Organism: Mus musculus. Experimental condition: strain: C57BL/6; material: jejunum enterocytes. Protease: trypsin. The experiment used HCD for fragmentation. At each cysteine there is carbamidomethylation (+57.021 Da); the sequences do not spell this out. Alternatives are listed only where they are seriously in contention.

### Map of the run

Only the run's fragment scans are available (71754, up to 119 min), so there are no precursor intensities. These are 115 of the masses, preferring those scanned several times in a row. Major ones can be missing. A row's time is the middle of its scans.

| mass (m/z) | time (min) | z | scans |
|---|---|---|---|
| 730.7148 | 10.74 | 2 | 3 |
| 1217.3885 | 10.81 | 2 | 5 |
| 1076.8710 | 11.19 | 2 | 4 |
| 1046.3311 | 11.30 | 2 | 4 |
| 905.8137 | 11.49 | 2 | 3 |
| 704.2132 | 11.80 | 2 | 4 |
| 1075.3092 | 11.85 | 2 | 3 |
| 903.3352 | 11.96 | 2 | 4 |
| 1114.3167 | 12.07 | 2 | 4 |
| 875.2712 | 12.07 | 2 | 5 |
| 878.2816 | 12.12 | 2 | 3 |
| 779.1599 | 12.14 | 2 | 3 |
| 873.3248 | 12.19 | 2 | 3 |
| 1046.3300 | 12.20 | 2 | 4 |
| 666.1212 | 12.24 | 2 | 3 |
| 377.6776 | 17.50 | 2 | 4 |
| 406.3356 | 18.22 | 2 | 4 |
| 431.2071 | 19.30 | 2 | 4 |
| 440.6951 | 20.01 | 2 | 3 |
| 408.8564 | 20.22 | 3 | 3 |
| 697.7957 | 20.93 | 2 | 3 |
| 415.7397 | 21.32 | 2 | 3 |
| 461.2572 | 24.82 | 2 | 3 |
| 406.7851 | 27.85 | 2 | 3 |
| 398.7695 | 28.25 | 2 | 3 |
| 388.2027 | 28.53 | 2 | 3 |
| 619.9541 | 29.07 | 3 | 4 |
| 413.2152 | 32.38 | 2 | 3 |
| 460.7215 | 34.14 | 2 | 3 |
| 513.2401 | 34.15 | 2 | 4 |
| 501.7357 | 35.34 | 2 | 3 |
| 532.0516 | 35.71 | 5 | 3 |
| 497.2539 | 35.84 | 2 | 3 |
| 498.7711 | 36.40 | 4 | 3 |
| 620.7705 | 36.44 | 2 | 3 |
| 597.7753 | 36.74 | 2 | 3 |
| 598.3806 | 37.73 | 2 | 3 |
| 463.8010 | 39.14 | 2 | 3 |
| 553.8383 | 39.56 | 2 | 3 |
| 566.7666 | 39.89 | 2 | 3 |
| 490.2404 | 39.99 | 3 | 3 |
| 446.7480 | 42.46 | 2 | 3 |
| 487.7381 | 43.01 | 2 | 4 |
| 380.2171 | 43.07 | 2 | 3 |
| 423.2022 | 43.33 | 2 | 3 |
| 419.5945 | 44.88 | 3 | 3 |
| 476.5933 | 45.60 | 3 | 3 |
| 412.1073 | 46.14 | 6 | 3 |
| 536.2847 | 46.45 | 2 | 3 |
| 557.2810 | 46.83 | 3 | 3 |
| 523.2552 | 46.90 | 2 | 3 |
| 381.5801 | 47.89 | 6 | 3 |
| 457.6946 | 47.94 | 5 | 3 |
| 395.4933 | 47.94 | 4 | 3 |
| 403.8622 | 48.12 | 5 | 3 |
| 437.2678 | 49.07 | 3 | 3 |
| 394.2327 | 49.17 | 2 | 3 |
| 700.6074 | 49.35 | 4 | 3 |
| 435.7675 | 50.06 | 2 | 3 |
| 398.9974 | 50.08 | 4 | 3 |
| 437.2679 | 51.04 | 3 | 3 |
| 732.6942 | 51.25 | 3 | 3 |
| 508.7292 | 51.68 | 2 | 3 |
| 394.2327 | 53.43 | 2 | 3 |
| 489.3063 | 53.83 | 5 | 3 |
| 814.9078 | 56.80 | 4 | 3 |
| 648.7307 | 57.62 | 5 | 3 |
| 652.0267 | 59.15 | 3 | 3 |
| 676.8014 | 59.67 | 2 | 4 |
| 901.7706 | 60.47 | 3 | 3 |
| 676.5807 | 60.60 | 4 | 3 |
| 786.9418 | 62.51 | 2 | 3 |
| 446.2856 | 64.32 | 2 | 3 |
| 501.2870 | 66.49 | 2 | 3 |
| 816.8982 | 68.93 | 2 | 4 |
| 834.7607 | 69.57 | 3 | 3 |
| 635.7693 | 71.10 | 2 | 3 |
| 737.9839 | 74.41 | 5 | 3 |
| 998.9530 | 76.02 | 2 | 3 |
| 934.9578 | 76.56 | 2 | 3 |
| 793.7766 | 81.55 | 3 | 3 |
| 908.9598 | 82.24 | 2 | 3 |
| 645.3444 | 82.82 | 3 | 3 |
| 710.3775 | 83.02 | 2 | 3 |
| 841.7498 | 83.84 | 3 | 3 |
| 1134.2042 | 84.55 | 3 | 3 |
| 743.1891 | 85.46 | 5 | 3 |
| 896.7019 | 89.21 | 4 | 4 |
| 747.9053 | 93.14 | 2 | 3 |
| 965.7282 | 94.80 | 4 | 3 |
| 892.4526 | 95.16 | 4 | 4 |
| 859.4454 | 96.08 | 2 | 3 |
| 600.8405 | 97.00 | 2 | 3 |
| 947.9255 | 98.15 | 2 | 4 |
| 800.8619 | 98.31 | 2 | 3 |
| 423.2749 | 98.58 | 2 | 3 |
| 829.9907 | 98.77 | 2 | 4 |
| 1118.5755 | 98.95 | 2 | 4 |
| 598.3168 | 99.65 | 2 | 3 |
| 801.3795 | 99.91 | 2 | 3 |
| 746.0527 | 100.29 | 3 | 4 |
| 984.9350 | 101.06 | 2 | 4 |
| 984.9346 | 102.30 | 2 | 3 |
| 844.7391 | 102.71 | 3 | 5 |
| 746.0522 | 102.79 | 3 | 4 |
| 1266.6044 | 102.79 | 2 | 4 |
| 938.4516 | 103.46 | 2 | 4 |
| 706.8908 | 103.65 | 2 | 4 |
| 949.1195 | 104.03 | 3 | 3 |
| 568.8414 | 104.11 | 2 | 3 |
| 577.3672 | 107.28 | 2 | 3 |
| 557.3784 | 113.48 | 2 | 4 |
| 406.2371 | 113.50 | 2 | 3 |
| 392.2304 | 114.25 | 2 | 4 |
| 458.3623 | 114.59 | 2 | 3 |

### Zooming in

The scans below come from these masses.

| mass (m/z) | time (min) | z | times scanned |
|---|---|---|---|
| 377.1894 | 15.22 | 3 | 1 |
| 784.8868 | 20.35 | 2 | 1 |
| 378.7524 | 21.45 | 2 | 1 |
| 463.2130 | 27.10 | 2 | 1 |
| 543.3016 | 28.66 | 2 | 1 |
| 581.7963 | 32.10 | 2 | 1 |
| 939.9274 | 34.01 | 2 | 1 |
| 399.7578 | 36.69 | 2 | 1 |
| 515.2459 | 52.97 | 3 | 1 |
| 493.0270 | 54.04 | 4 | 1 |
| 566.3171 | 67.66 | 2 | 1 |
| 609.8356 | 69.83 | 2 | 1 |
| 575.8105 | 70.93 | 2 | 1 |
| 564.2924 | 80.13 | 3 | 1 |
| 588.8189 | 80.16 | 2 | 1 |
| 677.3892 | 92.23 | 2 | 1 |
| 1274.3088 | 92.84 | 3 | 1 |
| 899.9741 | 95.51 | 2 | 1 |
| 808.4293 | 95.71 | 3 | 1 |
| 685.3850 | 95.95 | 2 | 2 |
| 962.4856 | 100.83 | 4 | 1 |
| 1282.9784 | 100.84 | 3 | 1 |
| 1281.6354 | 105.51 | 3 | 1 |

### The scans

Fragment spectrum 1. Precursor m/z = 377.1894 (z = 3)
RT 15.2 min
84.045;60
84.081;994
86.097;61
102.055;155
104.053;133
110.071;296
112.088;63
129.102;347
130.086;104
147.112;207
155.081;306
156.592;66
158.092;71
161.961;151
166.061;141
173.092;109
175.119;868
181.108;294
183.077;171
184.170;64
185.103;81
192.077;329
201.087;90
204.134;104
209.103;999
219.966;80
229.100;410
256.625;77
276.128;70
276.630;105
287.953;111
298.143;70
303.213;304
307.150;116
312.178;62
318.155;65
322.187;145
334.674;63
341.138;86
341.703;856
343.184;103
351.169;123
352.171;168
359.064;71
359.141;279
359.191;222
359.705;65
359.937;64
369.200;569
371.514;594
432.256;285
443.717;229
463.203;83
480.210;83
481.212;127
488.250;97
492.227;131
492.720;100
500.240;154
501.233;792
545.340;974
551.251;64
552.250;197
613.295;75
Best hit: KDRETMGHR
Reliability: 99%
Peaks accounted for: 84.045 (imm(E-H2O)) | 84.081 (imm(K-NH3)) | 102.055 (imm(E)) | 104.053 (imm(M)) | 110.071 (imm(H)) | 112.088 (imm(R-NH3)) | 156.592 (y(2)++) | 158.092 (y(1)-NH3) | 175.119 (y(1)) | 185.103 (y(3)++) | 256.625 (b(4)-NH3++) | 307.150 (b(5)-NH3++) | 312.178 (y(2)) | 352.171 (y(3)-NH3) | 369.200 (y(3)) | 371.514 (prec-NH3+++) | 443.717 (y(7)++) | 492.227 (y(8)-H2O++) | 492.720 (y(8)-NH3++) | 500.240 (y(4)) | 501.233 (y(8)++) | 613.295 (b(5)-NH3)

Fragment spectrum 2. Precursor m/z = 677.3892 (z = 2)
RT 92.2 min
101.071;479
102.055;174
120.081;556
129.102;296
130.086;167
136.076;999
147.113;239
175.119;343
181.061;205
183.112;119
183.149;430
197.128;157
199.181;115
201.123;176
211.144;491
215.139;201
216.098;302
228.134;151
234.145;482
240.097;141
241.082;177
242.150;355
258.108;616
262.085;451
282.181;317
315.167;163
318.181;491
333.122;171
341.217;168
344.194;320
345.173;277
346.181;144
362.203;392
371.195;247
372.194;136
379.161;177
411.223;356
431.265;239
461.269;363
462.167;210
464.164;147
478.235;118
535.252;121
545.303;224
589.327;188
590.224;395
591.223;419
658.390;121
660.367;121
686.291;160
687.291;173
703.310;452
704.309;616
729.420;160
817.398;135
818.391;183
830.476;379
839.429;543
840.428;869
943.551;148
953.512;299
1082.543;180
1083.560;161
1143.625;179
Best hit: (+26)-LAAELTALGALER
Reliability: 85%
Peaks accounted for: 102.055 (imm(E)) | 175.119 (y(1)) | 183.149 (a(2)) | 211.144 (b(2)) | 282.181 (b(3)) | 411.223 (b(4)) | 545.303 (y(5)) | 658.390 (y(6)) | 729.420 (y(7)) | 830.476 (y(8)) | 943.551 (y(9)) | 1143.625 (y(11))

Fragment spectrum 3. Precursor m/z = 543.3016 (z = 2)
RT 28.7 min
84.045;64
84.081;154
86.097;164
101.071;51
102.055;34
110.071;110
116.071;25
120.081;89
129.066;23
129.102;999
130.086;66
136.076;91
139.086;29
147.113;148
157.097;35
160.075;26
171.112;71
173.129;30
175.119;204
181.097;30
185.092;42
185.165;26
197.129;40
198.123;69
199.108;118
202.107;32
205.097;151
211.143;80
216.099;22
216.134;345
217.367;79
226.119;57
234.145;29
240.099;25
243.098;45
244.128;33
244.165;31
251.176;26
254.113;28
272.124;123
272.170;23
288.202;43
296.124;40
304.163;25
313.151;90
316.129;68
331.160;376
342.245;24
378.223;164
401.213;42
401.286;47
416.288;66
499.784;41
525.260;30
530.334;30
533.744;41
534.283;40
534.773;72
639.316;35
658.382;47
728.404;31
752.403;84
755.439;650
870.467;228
Best hit: SKDPQEILR
Reliability: 99%
Peaks accounted for: 84.045 (imm(E-H2O)) | 84.081 (imm(K-NH3)) | 86.097 (imm(L/I)) | 101.071 (imm(Q)) | 102.055 (imm(E)) | 175.119 (y(1)) | 198.123 (b(2)-H2O) | 199.108 (b(2)-NH3) | 216.134 (b(2)) | 226.119 (int(PQ)) | 244.128 (int(KD)) | 288.202 (y(2)) | 313.151 (b(3)-H2O) | 331.160 (b(3)) | 378.223 (y(6)++) | 401.286 (y(3)) | 499.784 (y(8)++) | 530.334 (y(4)) | 658.382 (y(5)) | 755.439 (y(6)) | 870.467 (y(7))

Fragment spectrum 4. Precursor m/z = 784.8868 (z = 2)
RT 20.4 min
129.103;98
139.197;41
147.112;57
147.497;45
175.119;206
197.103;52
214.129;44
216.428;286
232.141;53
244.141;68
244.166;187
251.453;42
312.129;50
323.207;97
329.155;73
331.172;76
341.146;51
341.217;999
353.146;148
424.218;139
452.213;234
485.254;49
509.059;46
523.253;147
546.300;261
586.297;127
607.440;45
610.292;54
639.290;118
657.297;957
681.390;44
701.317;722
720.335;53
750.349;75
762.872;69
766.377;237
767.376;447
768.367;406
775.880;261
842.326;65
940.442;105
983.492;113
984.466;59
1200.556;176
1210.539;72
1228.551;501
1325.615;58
Best hit: SRSPGTPAGEGSGSPPK
Reliability: 99%
Peaks accounted for: 129.103 (y(1)-H2O) | 147.112 (y(1)) | 244.141 (b(2)) | 244.166 (y(2)) | 323.207 (y(3)-H2O) | 331.172 (b(3)) | 341.217 (y(3)) | 424.218 (int(PGTPA)) | 485.254 (b(5)) | 586.297 (b(6)) | 775.880 (prec-H2O++) | 940.442 (b(10)) | 983.492 (y(11)) | 1200.556 (a(14)) | 1210.539 (b(14)-H2O) | 1228.551 (b(14)) | 1325.615 (b(15))

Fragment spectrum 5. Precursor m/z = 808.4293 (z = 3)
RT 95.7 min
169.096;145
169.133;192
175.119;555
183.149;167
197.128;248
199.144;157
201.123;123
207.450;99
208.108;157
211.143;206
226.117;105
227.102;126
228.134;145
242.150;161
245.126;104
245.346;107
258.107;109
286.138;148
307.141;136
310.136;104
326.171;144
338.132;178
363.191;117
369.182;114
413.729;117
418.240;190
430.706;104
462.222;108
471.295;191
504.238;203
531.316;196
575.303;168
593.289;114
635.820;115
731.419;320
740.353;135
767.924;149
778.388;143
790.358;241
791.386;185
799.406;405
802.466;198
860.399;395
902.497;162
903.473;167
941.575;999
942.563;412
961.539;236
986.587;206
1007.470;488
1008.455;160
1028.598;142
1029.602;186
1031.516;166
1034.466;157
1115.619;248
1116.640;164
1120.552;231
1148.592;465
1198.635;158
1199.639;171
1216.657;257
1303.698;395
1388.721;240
Best hit: VHFTFNNFISTSSPLSLLGSVR
Reliability: 90%
Peaks accounted for: 175.119 (y(1)) | 418.240 (y(4)) | 430.706 (b(7)++) | 471.295 (y(9)++) | 504.238 (b(8)++) | 531.316 (y(5)) | 860.399 (b(7)) | 941.575 (y(9)) | 1007.470 (b(8)) | 1028.598 (y(10)) | 1120.552 (b(9)) | 1199.639 (y(12)-NH3) | 1303.698 (y(13))

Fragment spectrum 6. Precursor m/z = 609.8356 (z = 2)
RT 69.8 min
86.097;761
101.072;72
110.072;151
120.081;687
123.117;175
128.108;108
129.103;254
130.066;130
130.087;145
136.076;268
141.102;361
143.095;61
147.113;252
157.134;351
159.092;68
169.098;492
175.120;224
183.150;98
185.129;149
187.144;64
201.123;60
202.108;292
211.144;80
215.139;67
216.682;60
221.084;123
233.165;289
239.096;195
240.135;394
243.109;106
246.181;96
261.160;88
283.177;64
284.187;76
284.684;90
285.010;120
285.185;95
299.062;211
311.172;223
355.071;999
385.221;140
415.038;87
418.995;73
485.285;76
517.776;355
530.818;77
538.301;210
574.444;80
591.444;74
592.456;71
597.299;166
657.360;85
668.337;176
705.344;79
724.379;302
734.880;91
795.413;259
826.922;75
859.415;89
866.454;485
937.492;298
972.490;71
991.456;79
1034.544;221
Best hit: ALPAAAWSLYR
Reliability: 99%
Peaks accounted for: 86.097 (imm(L/I)) | 136.076 (imm(Y)) | 157.134 (a(2)) | 159.092 (imm(W)) | 175.120 (y(1)) | 185.129 (b(2)) | 240.135 (int(PAA)) | 311.172 (int(PAAA)) | 517.776 (y(9)++) | 538.301 (y(4)) | 724.379 (y(5)) | 795.413 (y(6)) | 866.454 (y(7)) | 937.492 (y(8)) | 1034.544 (y(9))

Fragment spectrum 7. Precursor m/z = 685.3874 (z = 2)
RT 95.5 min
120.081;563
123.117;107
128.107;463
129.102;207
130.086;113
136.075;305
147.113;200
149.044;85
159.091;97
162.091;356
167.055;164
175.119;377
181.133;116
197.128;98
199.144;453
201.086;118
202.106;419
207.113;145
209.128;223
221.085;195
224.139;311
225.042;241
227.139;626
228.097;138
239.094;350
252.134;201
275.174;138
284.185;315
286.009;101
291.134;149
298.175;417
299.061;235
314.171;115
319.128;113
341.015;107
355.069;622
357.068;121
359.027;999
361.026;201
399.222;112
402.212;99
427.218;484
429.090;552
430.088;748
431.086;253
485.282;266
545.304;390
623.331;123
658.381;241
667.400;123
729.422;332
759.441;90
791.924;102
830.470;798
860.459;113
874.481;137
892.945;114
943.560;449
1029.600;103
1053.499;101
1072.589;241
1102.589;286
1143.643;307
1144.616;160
Against scan 2, the neutral mass is about 16.00 Da heavier. Recurring here: that scan's y(1), y(5), y(6), y(7), y(8), y(9) and y(11). Shifted by that mass: that scan's b(2) to 227.139, b(3) to 298.175, b(4) to 427.218.
Best hit: (ac)-LAAELTALGALER
Reliability: 85%
Peaks accounted for: 128.107 (a(1)) | 175.119 (y(1)) | 199.144 (a(2)) | 209.128 (b(2)-H2O) | 227.139 (b(2)) | 298.175 (b(3)) | 314.171 (int(AEL)) | 399.222 (a(4)) | 427.218 (b(4)) | 545.304 (y(5)) | 623.331 (b(6)-H2O) | 658.381 (y(6)) | 729.422 (y(7)) | 830.470 (y(8)) | 943.560 (y(9)) | 1072.589 (y(10)) | 1143.643 (y(11))

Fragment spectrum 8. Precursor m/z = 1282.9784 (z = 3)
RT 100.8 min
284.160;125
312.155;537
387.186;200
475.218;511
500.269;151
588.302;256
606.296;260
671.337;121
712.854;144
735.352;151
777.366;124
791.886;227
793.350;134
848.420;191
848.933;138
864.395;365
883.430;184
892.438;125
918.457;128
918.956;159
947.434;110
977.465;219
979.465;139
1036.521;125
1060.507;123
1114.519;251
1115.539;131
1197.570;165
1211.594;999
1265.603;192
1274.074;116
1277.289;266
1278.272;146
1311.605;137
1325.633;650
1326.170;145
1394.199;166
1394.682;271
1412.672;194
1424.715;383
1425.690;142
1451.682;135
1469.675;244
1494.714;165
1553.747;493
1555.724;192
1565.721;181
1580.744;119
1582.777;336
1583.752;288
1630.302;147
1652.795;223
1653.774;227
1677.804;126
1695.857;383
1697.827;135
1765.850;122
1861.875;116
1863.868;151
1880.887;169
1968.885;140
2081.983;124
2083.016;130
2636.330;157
Best hit: (+26)-EGVYITEEIHNTGLLSALDLVEVNPHLATSEEEAK
Reliability: 90%
Peaks accounted for: 284.160 (a(3)) | 312.155 (b(3)) | 387.186 (int(SALD)) | 475.218 (b(4)) | 588.302 (b(5)) | 606.296 (y(11)++) | 671.337 (b(6)-H2O) | 712.854 (y(13)++) | 735.352 (b(13)++) | 777.366 (y(14)++) | 791.886 (b(14)++) | 793.350 (y(7)) | 848.420 (b(15)++) | 864.395 (y(8)) | 883.430 (b(16)-NH3++) | 918.457 (b(17)-H2O++) | 918.956 (b(17)-NH3++) | 947.434 (b(8)) | 977.465 (y(9)) | 1060.507 (b(9)) | 1114.519 (y(10)) | 1197.570 (b(10)) | 1211.594 (y(11)) | 1277.289 (prec-NH3+++) | 1311.605 (b(11)) | 1325.633 (y(12)) | 1394.199 (y(26)++) | 1394.682 (b(12)-H2O) | 1412.672 (b(12)) | 1424.715 (y(13)) | 1451.682 (b(13)-H2O) | 1469.675 (b(13)) | 1553.747 (y(14)) | 1565.721 (b(14)-NH3) | 1582.777 (b(14)) | 1630.302 (y(30)++) | 1652.795 (y(15)) | 1677.804 (b(31)-NH3++) | 1695.857 (b(15)) | 1765.850 (b(16)-NH3) | 1863.868 (y(17)-NH3) | 1880.887 (y(17)) | 2636.330 (b(24))

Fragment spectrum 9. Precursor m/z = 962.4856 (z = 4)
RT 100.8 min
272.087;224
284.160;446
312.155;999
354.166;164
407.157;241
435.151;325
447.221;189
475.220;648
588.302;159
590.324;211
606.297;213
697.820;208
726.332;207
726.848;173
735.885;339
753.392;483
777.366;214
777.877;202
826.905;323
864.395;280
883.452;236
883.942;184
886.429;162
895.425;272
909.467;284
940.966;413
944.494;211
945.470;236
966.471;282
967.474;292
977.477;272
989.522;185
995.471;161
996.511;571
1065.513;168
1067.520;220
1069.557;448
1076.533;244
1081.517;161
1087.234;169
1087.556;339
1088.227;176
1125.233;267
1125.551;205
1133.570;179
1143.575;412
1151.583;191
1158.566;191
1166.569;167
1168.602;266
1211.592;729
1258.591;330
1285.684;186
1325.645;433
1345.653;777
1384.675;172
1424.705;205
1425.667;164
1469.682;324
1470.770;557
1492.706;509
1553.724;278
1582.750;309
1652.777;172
Best hit: (+26)-EGVYITEEIHNTGLLSALDLVEVNPHLATSEEEAK
Reliability: 40%
Peaks accounted for: 284.160 (a(3)) | 312.155 (b(3)) | 447.221 (a(4)) | 475.220 (b(4)) | 588.302 (b(5)) | 606.297 (y(11)++) | 697.820 (b(12)-H2O++) | 726.332 (b(13)-H2O++) | 726.848 (b(13)-NH3++) | 777.366 (y(14)++) | 826.905 (y(15)++) | 864.395 (y(8)) | 883.452 (y(16)++) | 909.467 (y(33)++++) | 940.966 (y(17)++) | 977.477 (y(9)) | 1067.520 (y(20)-H2O++) | 1076.533 (y(20)++) | 1087.234 (y(30)+++) | 1211.592 (y(11)) | 1325.645 (y(12)) | 1424.705 (y(13)) | 1469.682 (b(13)) | 1553.724 (y(14)) | 1582.750 (b(14))

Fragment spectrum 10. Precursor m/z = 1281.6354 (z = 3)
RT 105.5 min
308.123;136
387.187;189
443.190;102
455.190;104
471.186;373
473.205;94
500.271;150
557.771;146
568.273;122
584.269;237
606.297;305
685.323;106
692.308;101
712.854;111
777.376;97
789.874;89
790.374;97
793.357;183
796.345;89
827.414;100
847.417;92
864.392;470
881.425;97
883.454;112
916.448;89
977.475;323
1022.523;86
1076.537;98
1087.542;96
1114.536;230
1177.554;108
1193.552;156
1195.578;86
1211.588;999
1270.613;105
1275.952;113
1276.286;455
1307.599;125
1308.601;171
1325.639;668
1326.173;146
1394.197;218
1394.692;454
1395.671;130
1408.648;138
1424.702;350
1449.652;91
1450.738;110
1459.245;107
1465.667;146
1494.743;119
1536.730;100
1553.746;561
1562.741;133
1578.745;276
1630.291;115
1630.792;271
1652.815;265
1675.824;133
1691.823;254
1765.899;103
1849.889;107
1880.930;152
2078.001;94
Against scan 8, this peptide measures about 4.03 Da lighter. The peaks in common include that scan's y(11)++, y(12), y(13), y(13)++, y(14), y(14)++, y(15) and y(26)++. Moved by the same mass: that scan's b(3) to 308.123, b(4) to 471.186, b(5) to 584.269, b(10) to 1193.552, b(11) to 1307.599.
Best hit: EGVYITEEIHNTGLLSALDLVEVNPHLATSEEEAK plus a sodium ion in place of a proton (+21.982 Da), site not determined
Reliability: 85%
Peaks accounted for: 308.123 (b(3)) | 387.187 (int(SALD)) | 443.190 (a(4)) | 471.186 (b(4)) | 557.771 (y(10)++) | 584.269 (b(5)) | 606.297 (y(11)++) | 685.323 (b(6)) | 692.308 (y(6)) | 712.854 (y(13)++) | 777.376 (y(14)++) | 789.874 (b(14)++) | 790.374 (b(14)++ isotope) | 793.357 (y(7)) | 796.345 (b(7)-H2O) | 864.392 (y(8)) | 881.425 (b(16)-NH3++) | 883.454 (y(16)++) | 916.448 (b(17)-H2O++) | 977.475 (y(9)) | 1076.537 (y(20)++) | 1087.542 (b(20)-NH3++) | 1114.536 (y(10)) | 1193.552 (b(10)) | 1211.588 (y(11)) | 1275.952 (prec-NH3+++) | 1276.286 (prec-NH3+++ isotope) | 1307.599 (b(11)) | 1308.601 (y(12)-NH3) | 1325.639 (y(12)) | 1394.197 (y(26)++) | 1394.692 (y(26)++ isotope) | 1408.648 (b(12)) | 1424.702 (y(13)) | 1450.738 (y(27)++) | 1465.667 (b(13)) | 1536.730 (y(14)-NH3) | 1553.746 (y(14)) | 1578.745 (b(14)) | 1652.815 (y(15)) | 1675.824 (b(31)-NH3++) | 1691.823 (b(15)) | 1765.899 (y(16)) | 1849.889 (b(17)) | 1880.930 (y(17)) | 2078.001 (b(19))

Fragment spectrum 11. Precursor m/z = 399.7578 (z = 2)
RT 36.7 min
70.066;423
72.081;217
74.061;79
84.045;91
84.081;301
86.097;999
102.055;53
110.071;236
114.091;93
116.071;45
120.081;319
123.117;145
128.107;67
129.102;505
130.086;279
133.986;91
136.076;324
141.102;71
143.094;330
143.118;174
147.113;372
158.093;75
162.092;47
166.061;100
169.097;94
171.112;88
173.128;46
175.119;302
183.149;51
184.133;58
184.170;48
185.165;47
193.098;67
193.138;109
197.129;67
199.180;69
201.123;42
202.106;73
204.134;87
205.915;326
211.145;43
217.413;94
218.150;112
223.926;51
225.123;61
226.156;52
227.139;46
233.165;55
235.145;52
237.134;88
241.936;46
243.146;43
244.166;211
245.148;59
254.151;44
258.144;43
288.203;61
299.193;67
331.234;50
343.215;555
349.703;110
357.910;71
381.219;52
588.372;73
Best hit: (ac)-KSPLLAK
Reliability: 35%
Lower-ranked matches: KELPLAK, probability 10%; K(ac)SPLLAK, probability 5%
Peaks accounted for, assuming the first: 70.066 (imm(P)) | 84.081 (imm(K-NH3)) | 86.097 (imm(L/I)) | 129.102 (y(1)-H2O) | 130.086 (y(1)-NH3) | 143.118 (a(1)) | 147.113 (y(1)) | 171.112 (b(1)) | 201.123 (y(2)-NH3) | 218.150 (y(2)) | 258.144 (b(2)) | 331.234 (y(3))

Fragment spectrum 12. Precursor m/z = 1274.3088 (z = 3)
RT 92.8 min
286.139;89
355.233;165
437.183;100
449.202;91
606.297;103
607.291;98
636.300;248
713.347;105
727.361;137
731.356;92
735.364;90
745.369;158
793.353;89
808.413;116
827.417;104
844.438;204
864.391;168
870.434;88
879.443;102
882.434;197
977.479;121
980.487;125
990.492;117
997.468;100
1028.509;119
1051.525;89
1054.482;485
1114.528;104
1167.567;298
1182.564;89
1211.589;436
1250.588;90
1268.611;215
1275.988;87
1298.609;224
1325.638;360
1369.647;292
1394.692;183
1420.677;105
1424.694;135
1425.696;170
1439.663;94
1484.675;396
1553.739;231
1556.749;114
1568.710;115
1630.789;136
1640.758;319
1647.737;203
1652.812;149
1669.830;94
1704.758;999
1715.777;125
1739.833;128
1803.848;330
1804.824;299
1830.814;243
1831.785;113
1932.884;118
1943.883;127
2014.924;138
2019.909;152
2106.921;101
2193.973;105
Compared with scan 10, the neutral mass is about 21.98 Da lighter. Shared peaks include that scan's y(9), y(10), y(11), y(11)++, y(12), y(13), y(14) and y(15). Shifted by that mass: that scan's b(3) to 286.139, b(4) to 449.202, b(14) to 1556.749, b(15) to 1669.830.
Best hit: EGVYITEEIHNTGLLSALDLVEVNPHLATSEEEAK
Reliability: 90%
Peaks accounted for: 286.139 (b(3)) | 449.202 (b(4)) | 606.297 (y(11)++) | 793.353 (y(7)) | 864.391 (y(8)) | 870.434 (b(16)-NH3++) | 977.479 (y(9)) | 1028.509 (b(19)++) | 1114.528 (y(10)) | 1211.589 (y(11)) | 1325.638 (y(12)) | 1424.694 (y(13)) | 1425.696 (y(13) isotope) | 1553.739 (y(14)) | 1556.749 (b(14)) | 1652.812 (y(15)) | 1669.830 (b(15)) | 1739.833 (b(16)-NH3)
Likely co-fragmented peptide: ILQSSSEVGYDAMLGDFVNM(ox)VEK, 2+, precursor 1274.60. Ions: 355.233 (b(3)) | 636.300 (y(5)) | 735.364 (y(6)) | 745.369 (b(7)) | 844.438 (b(8)) | 882.434 (y(7)) | 997.468 (y(8)) | 1054.482 (y(9)) | 1167.567 (y(10)) | 1250.588 (b(12)) | 1298.609 (y(11)) | 1369.647 (y(12)) | 1484.675 (y(13)) | 1647.737 (y(14)) | 1704.758 (y(15)) | 2019.909 (y(18)) | 2106.921 (y(19)) | 2193.973 (y(20))

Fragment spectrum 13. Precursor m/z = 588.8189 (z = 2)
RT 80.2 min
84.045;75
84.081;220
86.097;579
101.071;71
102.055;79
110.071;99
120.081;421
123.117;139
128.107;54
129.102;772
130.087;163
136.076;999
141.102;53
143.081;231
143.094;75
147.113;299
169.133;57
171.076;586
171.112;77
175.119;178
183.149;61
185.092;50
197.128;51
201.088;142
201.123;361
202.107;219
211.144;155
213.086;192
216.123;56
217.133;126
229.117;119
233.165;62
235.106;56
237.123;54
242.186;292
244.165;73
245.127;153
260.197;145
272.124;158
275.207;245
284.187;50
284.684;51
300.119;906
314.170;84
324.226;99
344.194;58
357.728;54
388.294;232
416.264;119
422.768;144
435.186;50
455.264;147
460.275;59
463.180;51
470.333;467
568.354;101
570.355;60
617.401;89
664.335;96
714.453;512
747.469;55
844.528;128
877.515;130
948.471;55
Best hit: (+26)-SGEYPFPLIK
Reliability: 85%
Peaks accounted for: 84.045 (imm(E-H2O)) | 84.081 (imm(K-NH3)) | 86.097 (imm(L/I)) | 102.055 (imm(E)) | 120.081 (imm(F)) | 129.102 (y(1)-H2O) | 130.087 (y(1)-NH3) | 136.076 (imm(Y)) | 143.081 (a(2)) | 147.113 (y(1)) | 171.076 (b(2)) | 183.149 (int(PL-CO)) | 211.144 (int(PL)) | 217.133 (int(PF-CO)) | 242.186 (y(2)-H2O) | 245.127 (int(PF)) | 260.197 (y(2)) | 272.124 (a(3)) | 300.119 (b(3)) | 324.226 (int(PLI)) | 357.728 (y(6)++) | 435.186 (a(4)) | 455.264 (int(PFPL)) | 463.180 (b(4)) | 470.333 (y(4)) | 617.401 (y(5)) | 714.453 (y(6)) | 877.515 (y(7))

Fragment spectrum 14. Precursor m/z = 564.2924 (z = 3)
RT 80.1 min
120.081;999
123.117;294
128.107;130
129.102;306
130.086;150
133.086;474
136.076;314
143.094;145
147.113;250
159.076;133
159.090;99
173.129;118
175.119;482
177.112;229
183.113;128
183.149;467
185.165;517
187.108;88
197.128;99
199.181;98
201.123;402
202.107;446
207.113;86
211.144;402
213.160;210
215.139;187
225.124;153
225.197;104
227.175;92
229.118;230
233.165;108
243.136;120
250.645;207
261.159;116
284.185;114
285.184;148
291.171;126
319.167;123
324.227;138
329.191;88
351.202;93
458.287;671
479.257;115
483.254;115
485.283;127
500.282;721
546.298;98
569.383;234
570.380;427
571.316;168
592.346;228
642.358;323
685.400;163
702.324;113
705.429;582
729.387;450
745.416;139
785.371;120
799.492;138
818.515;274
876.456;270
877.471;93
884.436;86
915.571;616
Best hit: IDSVTGEIFSAAPLDR
Reliability: 99%
Peaks accounted for: 120.081 (imm(F)) | 175.119 (y(1)) | 201.123 (a(2)) | 229.118 (b(2)) | 250.645 (y(4)++) | 483.254 (y(4)-NH3) | 500.282 (y(4)) | 571.316 (y(5)) | 642.358 (y(6)) | 702.324 (b(7)) | 729.387 (y(7)) | 876.456 (y(8))
Likely co-fragmented peptide: VIPLIIQGFK, 2+, precursor 564.36. Ions: 147.113 (y(1)) | 213.160 (b(2)) | 351.202 (y(3)) | 479.257 (y(4)) | 592.346 (y(5)) | 705.429 (y(6)) | 818.515 (y(7)) | 915.571 (y(8))

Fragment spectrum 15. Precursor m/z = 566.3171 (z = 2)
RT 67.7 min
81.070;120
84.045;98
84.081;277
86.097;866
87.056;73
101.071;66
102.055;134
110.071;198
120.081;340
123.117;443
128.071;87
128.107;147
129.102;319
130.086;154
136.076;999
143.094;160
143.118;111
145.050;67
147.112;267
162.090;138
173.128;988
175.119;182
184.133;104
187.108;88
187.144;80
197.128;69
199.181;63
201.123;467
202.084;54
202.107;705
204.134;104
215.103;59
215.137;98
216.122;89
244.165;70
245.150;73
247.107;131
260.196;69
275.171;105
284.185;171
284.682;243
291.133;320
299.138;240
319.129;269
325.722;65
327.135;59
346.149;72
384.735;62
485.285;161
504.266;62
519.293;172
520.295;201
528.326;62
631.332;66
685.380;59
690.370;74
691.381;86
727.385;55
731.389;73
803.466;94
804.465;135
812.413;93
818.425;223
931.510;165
Best hit: SLLSNLDEIK
Reliability: 99%
Peaks accounted for: 84.045 (imm(E-H2O)) | 84.081 (imm(K-NH3)) | 86.097 (imm(L/I)) | 87.056 (imm(N)) | 102.055 (imm(E)) | 129.102 (y(1)-H2O) | 130.086 (y(1)-NH3) | 147.112 (y(1)) | 173.128 (a(2)) | 201.123 (b(2)) | 260.196 (y(2)) | 504.266 (y(4)) | 731.389 (y(6)) | 818.425 (y(7)) | 931.510 (y(8))

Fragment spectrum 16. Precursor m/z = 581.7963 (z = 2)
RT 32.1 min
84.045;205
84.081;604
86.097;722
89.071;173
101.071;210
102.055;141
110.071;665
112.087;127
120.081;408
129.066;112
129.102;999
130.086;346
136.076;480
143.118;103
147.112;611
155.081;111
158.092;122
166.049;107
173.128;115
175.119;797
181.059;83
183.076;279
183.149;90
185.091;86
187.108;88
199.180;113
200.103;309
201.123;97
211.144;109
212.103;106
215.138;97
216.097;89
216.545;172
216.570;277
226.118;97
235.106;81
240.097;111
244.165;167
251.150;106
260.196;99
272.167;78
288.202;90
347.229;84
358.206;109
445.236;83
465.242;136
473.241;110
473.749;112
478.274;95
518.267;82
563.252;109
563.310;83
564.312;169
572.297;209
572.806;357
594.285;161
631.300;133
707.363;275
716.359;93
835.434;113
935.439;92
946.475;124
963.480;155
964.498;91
Best hit: AQQQLENGFK
Reliability: 99%
Peaks accounted for: 84.045 (imm(E-H2O)) | 84.081 (imm(K-NH3)) | 86.097 (imm(L/I)) | 101.071 (imm(Q)) | 102.055 (imm(E)) | 120.081 (imm(F)) | 129.102 (y(1)-H2O) | 130.086 (y(1)-NH3) | 147.112 (y(1)) | 183.076 (b(2)-NH3) | 200.103 (b(2)) | 465.242 (y(4)) | 473.241 (y(8)-H2O++) | 594.285 (y(5)) | 707.363 (y(6)) | 835.434 (y(7)) | 946.475 (y(8)-NH3) | 963.480 (y(8))

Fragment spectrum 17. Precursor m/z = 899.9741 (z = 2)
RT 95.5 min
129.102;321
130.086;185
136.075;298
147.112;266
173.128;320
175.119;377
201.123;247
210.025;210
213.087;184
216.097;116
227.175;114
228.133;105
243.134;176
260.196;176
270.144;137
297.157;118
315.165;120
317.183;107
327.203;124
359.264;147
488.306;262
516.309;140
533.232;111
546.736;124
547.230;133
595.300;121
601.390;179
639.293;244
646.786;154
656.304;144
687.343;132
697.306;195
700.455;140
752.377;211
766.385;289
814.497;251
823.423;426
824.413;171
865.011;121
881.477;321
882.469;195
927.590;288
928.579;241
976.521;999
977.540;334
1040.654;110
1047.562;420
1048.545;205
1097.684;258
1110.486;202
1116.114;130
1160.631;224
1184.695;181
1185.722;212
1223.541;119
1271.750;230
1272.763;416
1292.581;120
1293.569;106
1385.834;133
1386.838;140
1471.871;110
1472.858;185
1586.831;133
Best hit: DPPSELLAPLPPYFSR
Reliability: 90%
Peaks accounted for: 136.075 (imm(Y)) | 175.119 (y(1)) | 213.087 (b(2)) | 639.293 (b(6)) | 752.377 (b(7)) | 766.385 (y(6)) | 823.423 (b(8)) | 976.521 (y(8)) | 1047.562 (y(9)) | 1160.631 (y(10)) | 1586.831 (y(14))

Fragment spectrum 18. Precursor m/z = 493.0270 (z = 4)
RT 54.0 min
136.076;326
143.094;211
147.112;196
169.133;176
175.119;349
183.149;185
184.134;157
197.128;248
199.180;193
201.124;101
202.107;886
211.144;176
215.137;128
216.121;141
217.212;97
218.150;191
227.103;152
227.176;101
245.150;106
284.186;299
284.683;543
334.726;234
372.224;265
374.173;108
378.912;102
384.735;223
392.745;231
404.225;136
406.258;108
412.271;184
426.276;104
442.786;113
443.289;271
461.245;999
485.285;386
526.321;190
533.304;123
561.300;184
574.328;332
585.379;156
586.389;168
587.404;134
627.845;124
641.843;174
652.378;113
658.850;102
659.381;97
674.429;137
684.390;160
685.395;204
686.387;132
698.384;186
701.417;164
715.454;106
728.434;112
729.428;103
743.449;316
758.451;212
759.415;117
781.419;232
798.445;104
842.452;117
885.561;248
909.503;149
Best hit: RPGEIVEKPEFILGGATR
Reliability: 90%
Peaks accounted for: 175.119 (y(1)) | 374.173 (int(PEF)) | 404.225 (y(4)) | 461.245 (y(5)) | 574.328 (y(6)) | 641.843 (b(11)++) | 652.378 (b(6)) | 698.384 (b(12)++) | 781.419 (b(7)) | 909.503 (b(8))

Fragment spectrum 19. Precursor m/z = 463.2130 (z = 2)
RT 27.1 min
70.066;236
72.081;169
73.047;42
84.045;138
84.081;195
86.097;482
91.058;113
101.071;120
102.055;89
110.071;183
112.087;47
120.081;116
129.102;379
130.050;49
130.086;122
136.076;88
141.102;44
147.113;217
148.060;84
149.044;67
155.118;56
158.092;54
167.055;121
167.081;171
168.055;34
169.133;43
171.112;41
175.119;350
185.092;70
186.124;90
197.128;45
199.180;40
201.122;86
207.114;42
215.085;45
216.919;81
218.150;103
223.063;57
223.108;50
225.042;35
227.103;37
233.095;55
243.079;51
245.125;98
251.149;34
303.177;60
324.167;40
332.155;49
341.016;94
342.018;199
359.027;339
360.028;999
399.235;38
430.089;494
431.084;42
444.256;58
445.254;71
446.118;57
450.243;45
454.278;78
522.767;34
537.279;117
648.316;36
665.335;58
Best hit: EMQSFQR
Reliability: 90%
Peaks accounted for: 84.045 (imm(E-H2O)) | 101.071 (imm(Q)) | 102.055 (a(1)) | 112.087 (imm(R-NH3)) | 120.081 (imm(F)) | 158.092 (y(1)-NH3) | 175.119 (y(1)) | 233.095 (a(2)) | 243.079 (b(2)-H2O) | 303.177 (y(2)) | 324.167 (y(5)-H2O++) | 450.243 (y(3)) | 537.279 (y(4)) | 665.335 (y(5))

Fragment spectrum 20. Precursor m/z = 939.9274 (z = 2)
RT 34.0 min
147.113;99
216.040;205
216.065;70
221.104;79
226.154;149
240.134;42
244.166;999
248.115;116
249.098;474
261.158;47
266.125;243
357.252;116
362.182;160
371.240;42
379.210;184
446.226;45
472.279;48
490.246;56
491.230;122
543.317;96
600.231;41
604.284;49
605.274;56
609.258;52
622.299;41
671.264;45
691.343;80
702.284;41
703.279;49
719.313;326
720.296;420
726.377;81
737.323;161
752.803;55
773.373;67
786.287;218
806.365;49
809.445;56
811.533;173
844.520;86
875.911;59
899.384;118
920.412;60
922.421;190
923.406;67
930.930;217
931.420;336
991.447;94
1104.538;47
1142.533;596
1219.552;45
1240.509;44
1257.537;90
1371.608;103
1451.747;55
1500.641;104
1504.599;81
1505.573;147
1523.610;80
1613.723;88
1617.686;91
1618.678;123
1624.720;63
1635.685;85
Best hit: QHLENDPGSNEDADIPK
Reliability: 99%
Peaks accounted for: 147.113 (y(1)) | 226.154 (y(2)-H2O) | 244.166 (y(2)) | 248.115 (b(2)-H2O) | 249.098 (b(2)-NH3) | 266.125 (b(2)) | 357.252 (y(3)) | 362.182 (b(3)-NH3) | 379.210 (b(3)) | 472.279 (y(4)) | 490.246 (b(4)-H2O) | 491.230 (b(4)-NH3) | 543.317 (y(5)) | 600.231 (int(PGSNED)) | 604.284 (b(5)-H2O) | 605.274 (b(5)-NH3) | 622.299 (b(5)) | 719.313 (b(6)-H2O) | 720.296 (b(6)-NH3) | 737.323 (b(6)) | 752.803 (b(14)-H2O++) | 875.911 (y(16)++) | 930.930 (prec-H2O++) | 931.420 (prec-NH3++) | 1142.533 (y(11)) | 1371.608 (y(13)) | 1500.641 (y(14)) | 1504.599 (b(14)-H2O) | 1505.573 (b(14)-NH3) | 1613.723 (y(15)) | 1617.686 (b(15)-H2O) | 1618.678 (b(15)-NH3) | 1635.685 (b(15))

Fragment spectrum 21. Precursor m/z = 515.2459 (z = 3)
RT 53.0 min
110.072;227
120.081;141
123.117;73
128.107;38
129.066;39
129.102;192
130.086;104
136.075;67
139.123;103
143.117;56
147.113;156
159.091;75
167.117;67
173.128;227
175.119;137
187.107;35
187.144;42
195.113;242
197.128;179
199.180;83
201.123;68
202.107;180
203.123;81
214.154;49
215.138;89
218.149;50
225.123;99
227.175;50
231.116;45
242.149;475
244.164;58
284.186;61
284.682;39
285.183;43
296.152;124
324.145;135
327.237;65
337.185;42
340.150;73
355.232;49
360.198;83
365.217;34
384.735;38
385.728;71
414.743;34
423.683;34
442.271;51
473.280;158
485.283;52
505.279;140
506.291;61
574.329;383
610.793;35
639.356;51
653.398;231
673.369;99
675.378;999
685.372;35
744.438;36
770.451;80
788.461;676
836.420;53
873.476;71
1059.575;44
Best hit: HWPSSHNWFFAK
Reliability: 90%
Peaks accounted for: 110.072 (imm(H)) | 120.081 (imm(F)) | 129.102 (y(1)-H2O) | 130.086 (y(1)-NH3) | 147.113 (y(1)) | 159.091 (imm(W)) | 201.123 (y(2)-NH3) | 218.149 (y(2)) | 296.152 (a(2)) | 324.145 (b(2)) | 365.217 (y(3)) | 423.683 (b(7)++) | 610.793 (y(10)++)

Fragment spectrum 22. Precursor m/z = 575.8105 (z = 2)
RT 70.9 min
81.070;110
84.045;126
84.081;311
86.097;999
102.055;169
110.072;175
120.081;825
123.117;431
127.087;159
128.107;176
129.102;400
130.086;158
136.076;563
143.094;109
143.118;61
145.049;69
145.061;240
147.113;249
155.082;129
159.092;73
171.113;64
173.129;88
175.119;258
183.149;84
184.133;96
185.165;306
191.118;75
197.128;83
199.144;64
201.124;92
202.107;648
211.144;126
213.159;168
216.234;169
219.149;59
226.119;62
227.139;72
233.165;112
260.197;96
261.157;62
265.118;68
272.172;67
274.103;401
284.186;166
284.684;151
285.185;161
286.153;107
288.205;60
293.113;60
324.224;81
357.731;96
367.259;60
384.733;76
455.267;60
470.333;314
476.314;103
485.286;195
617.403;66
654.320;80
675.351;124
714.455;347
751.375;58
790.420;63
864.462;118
Against scan 13, this peptide measures about 26.02 Da lighter. Shared peaks include scan 13's y(1), y(2), y(4), y(5), y(6) and y(6)++. Moved by the same mass: that scan's b(2) to 145.061, b(3) to 274.103.
Best hit: SGEYPFPLIK
Reliability: 99%
Peaks accounted for: 84.045 (imm(E-H2O)) | 84.081 (imm(K-NH3)) | 86.097 (imm(L/I)) | 102.055 (imm(E)) | 120.081 (imm(F)) | 129.102 (y(1)-H2O) | 130.086 (y(1)-NH3) | 136.076 (imm(Y)) | 145.061 (b(2)) | 147.113 (y(1)) | 260.197 (y(2)) | 274.103 (b(3)) | 357.731 (y(6)++) | 455.267 (int(PFPL)) | 470.333 (y(4)) | 617.403 (y(5)) | 714.455 (y(6))

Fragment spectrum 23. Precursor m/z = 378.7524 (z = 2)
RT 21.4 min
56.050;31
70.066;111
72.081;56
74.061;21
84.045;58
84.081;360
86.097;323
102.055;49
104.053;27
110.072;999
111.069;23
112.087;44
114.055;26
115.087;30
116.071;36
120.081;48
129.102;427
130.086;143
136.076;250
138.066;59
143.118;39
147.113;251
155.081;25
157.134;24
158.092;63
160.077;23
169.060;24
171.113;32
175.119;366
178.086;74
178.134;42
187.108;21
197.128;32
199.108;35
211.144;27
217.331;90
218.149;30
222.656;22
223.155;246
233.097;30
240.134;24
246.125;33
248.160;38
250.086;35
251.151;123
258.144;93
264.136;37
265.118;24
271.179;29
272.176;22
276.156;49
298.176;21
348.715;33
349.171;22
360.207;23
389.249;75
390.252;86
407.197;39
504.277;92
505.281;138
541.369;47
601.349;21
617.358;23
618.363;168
Best hit: KSPLLAK
Reliability: 85%
Peaks accounted for: 70.066 (imm(P)) | 84.081 (imm(K-NH3)) | 86.097 (imm(L/I)) | 129.102 (y(1)-H2O) | 130.086 (y(1)-NH3) | 147.113 (y(1)) | 199.108 (b(2)-NH3) | 218.149 (y(2)) | 541.369 (y(5))

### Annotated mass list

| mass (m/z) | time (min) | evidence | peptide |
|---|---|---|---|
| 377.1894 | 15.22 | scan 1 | KDRETMGHR |
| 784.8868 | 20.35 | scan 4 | SRSPGTPAGEGSGSPPK |
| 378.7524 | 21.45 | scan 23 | KSPLLAK |
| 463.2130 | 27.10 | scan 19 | EMQSFQR |
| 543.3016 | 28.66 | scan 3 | SKDPQEILR |
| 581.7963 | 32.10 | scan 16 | AQQQLENGFK |
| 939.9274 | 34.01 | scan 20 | QHLENDPGSNEDADIPK |
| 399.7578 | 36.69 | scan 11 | (ac)-KSPLLAK (only a guess) |
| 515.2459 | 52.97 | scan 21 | HWPSSHNWFFAK |
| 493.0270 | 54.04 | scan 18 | RPGEIVEKPEFILGGATR |
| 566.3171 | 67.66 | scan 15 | SLLSNLDEIK |
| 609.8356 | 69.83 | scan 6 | ALPAAAWSLYR |
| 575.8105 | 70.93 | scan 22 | SGEYPFPLIK |
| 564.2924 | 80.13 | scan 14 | IDSVTGEIFSAAPLDR |
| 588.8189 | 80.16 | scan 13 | (+26)-SGEYPFPLIK |
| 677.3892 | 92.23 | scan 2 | (+26)-LAAELTALGALER |
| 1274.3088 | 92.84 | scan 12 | EGVYITEEIHNTGLLSALDLVEVNPHLATSEEEAK |
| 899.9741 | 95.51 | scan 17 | DPPSELLAPLPPYFSR |
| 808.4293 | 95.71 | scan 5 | VHFTFNNFISTSSPLSLLGSVR |
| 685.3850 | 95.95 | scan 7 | (ac)-LAAELTALGALER |
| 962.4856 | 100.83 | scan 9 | (+26)-EGVYITEEIHNTGLLSALDLVEVNPHLATSEEEAK (only a guess) |
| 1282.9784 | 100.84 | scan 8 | (+26)-EGVYITEEIHNTGLLSALDLVEVNPHLATSEEEAK |
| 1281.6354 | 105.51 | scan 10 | EGVYITEEIHNTGLLSALDLVEVNPHLATSEEEAK, carrying a sodium ion in place of a proton (+21.982 Da) at an undetermined site |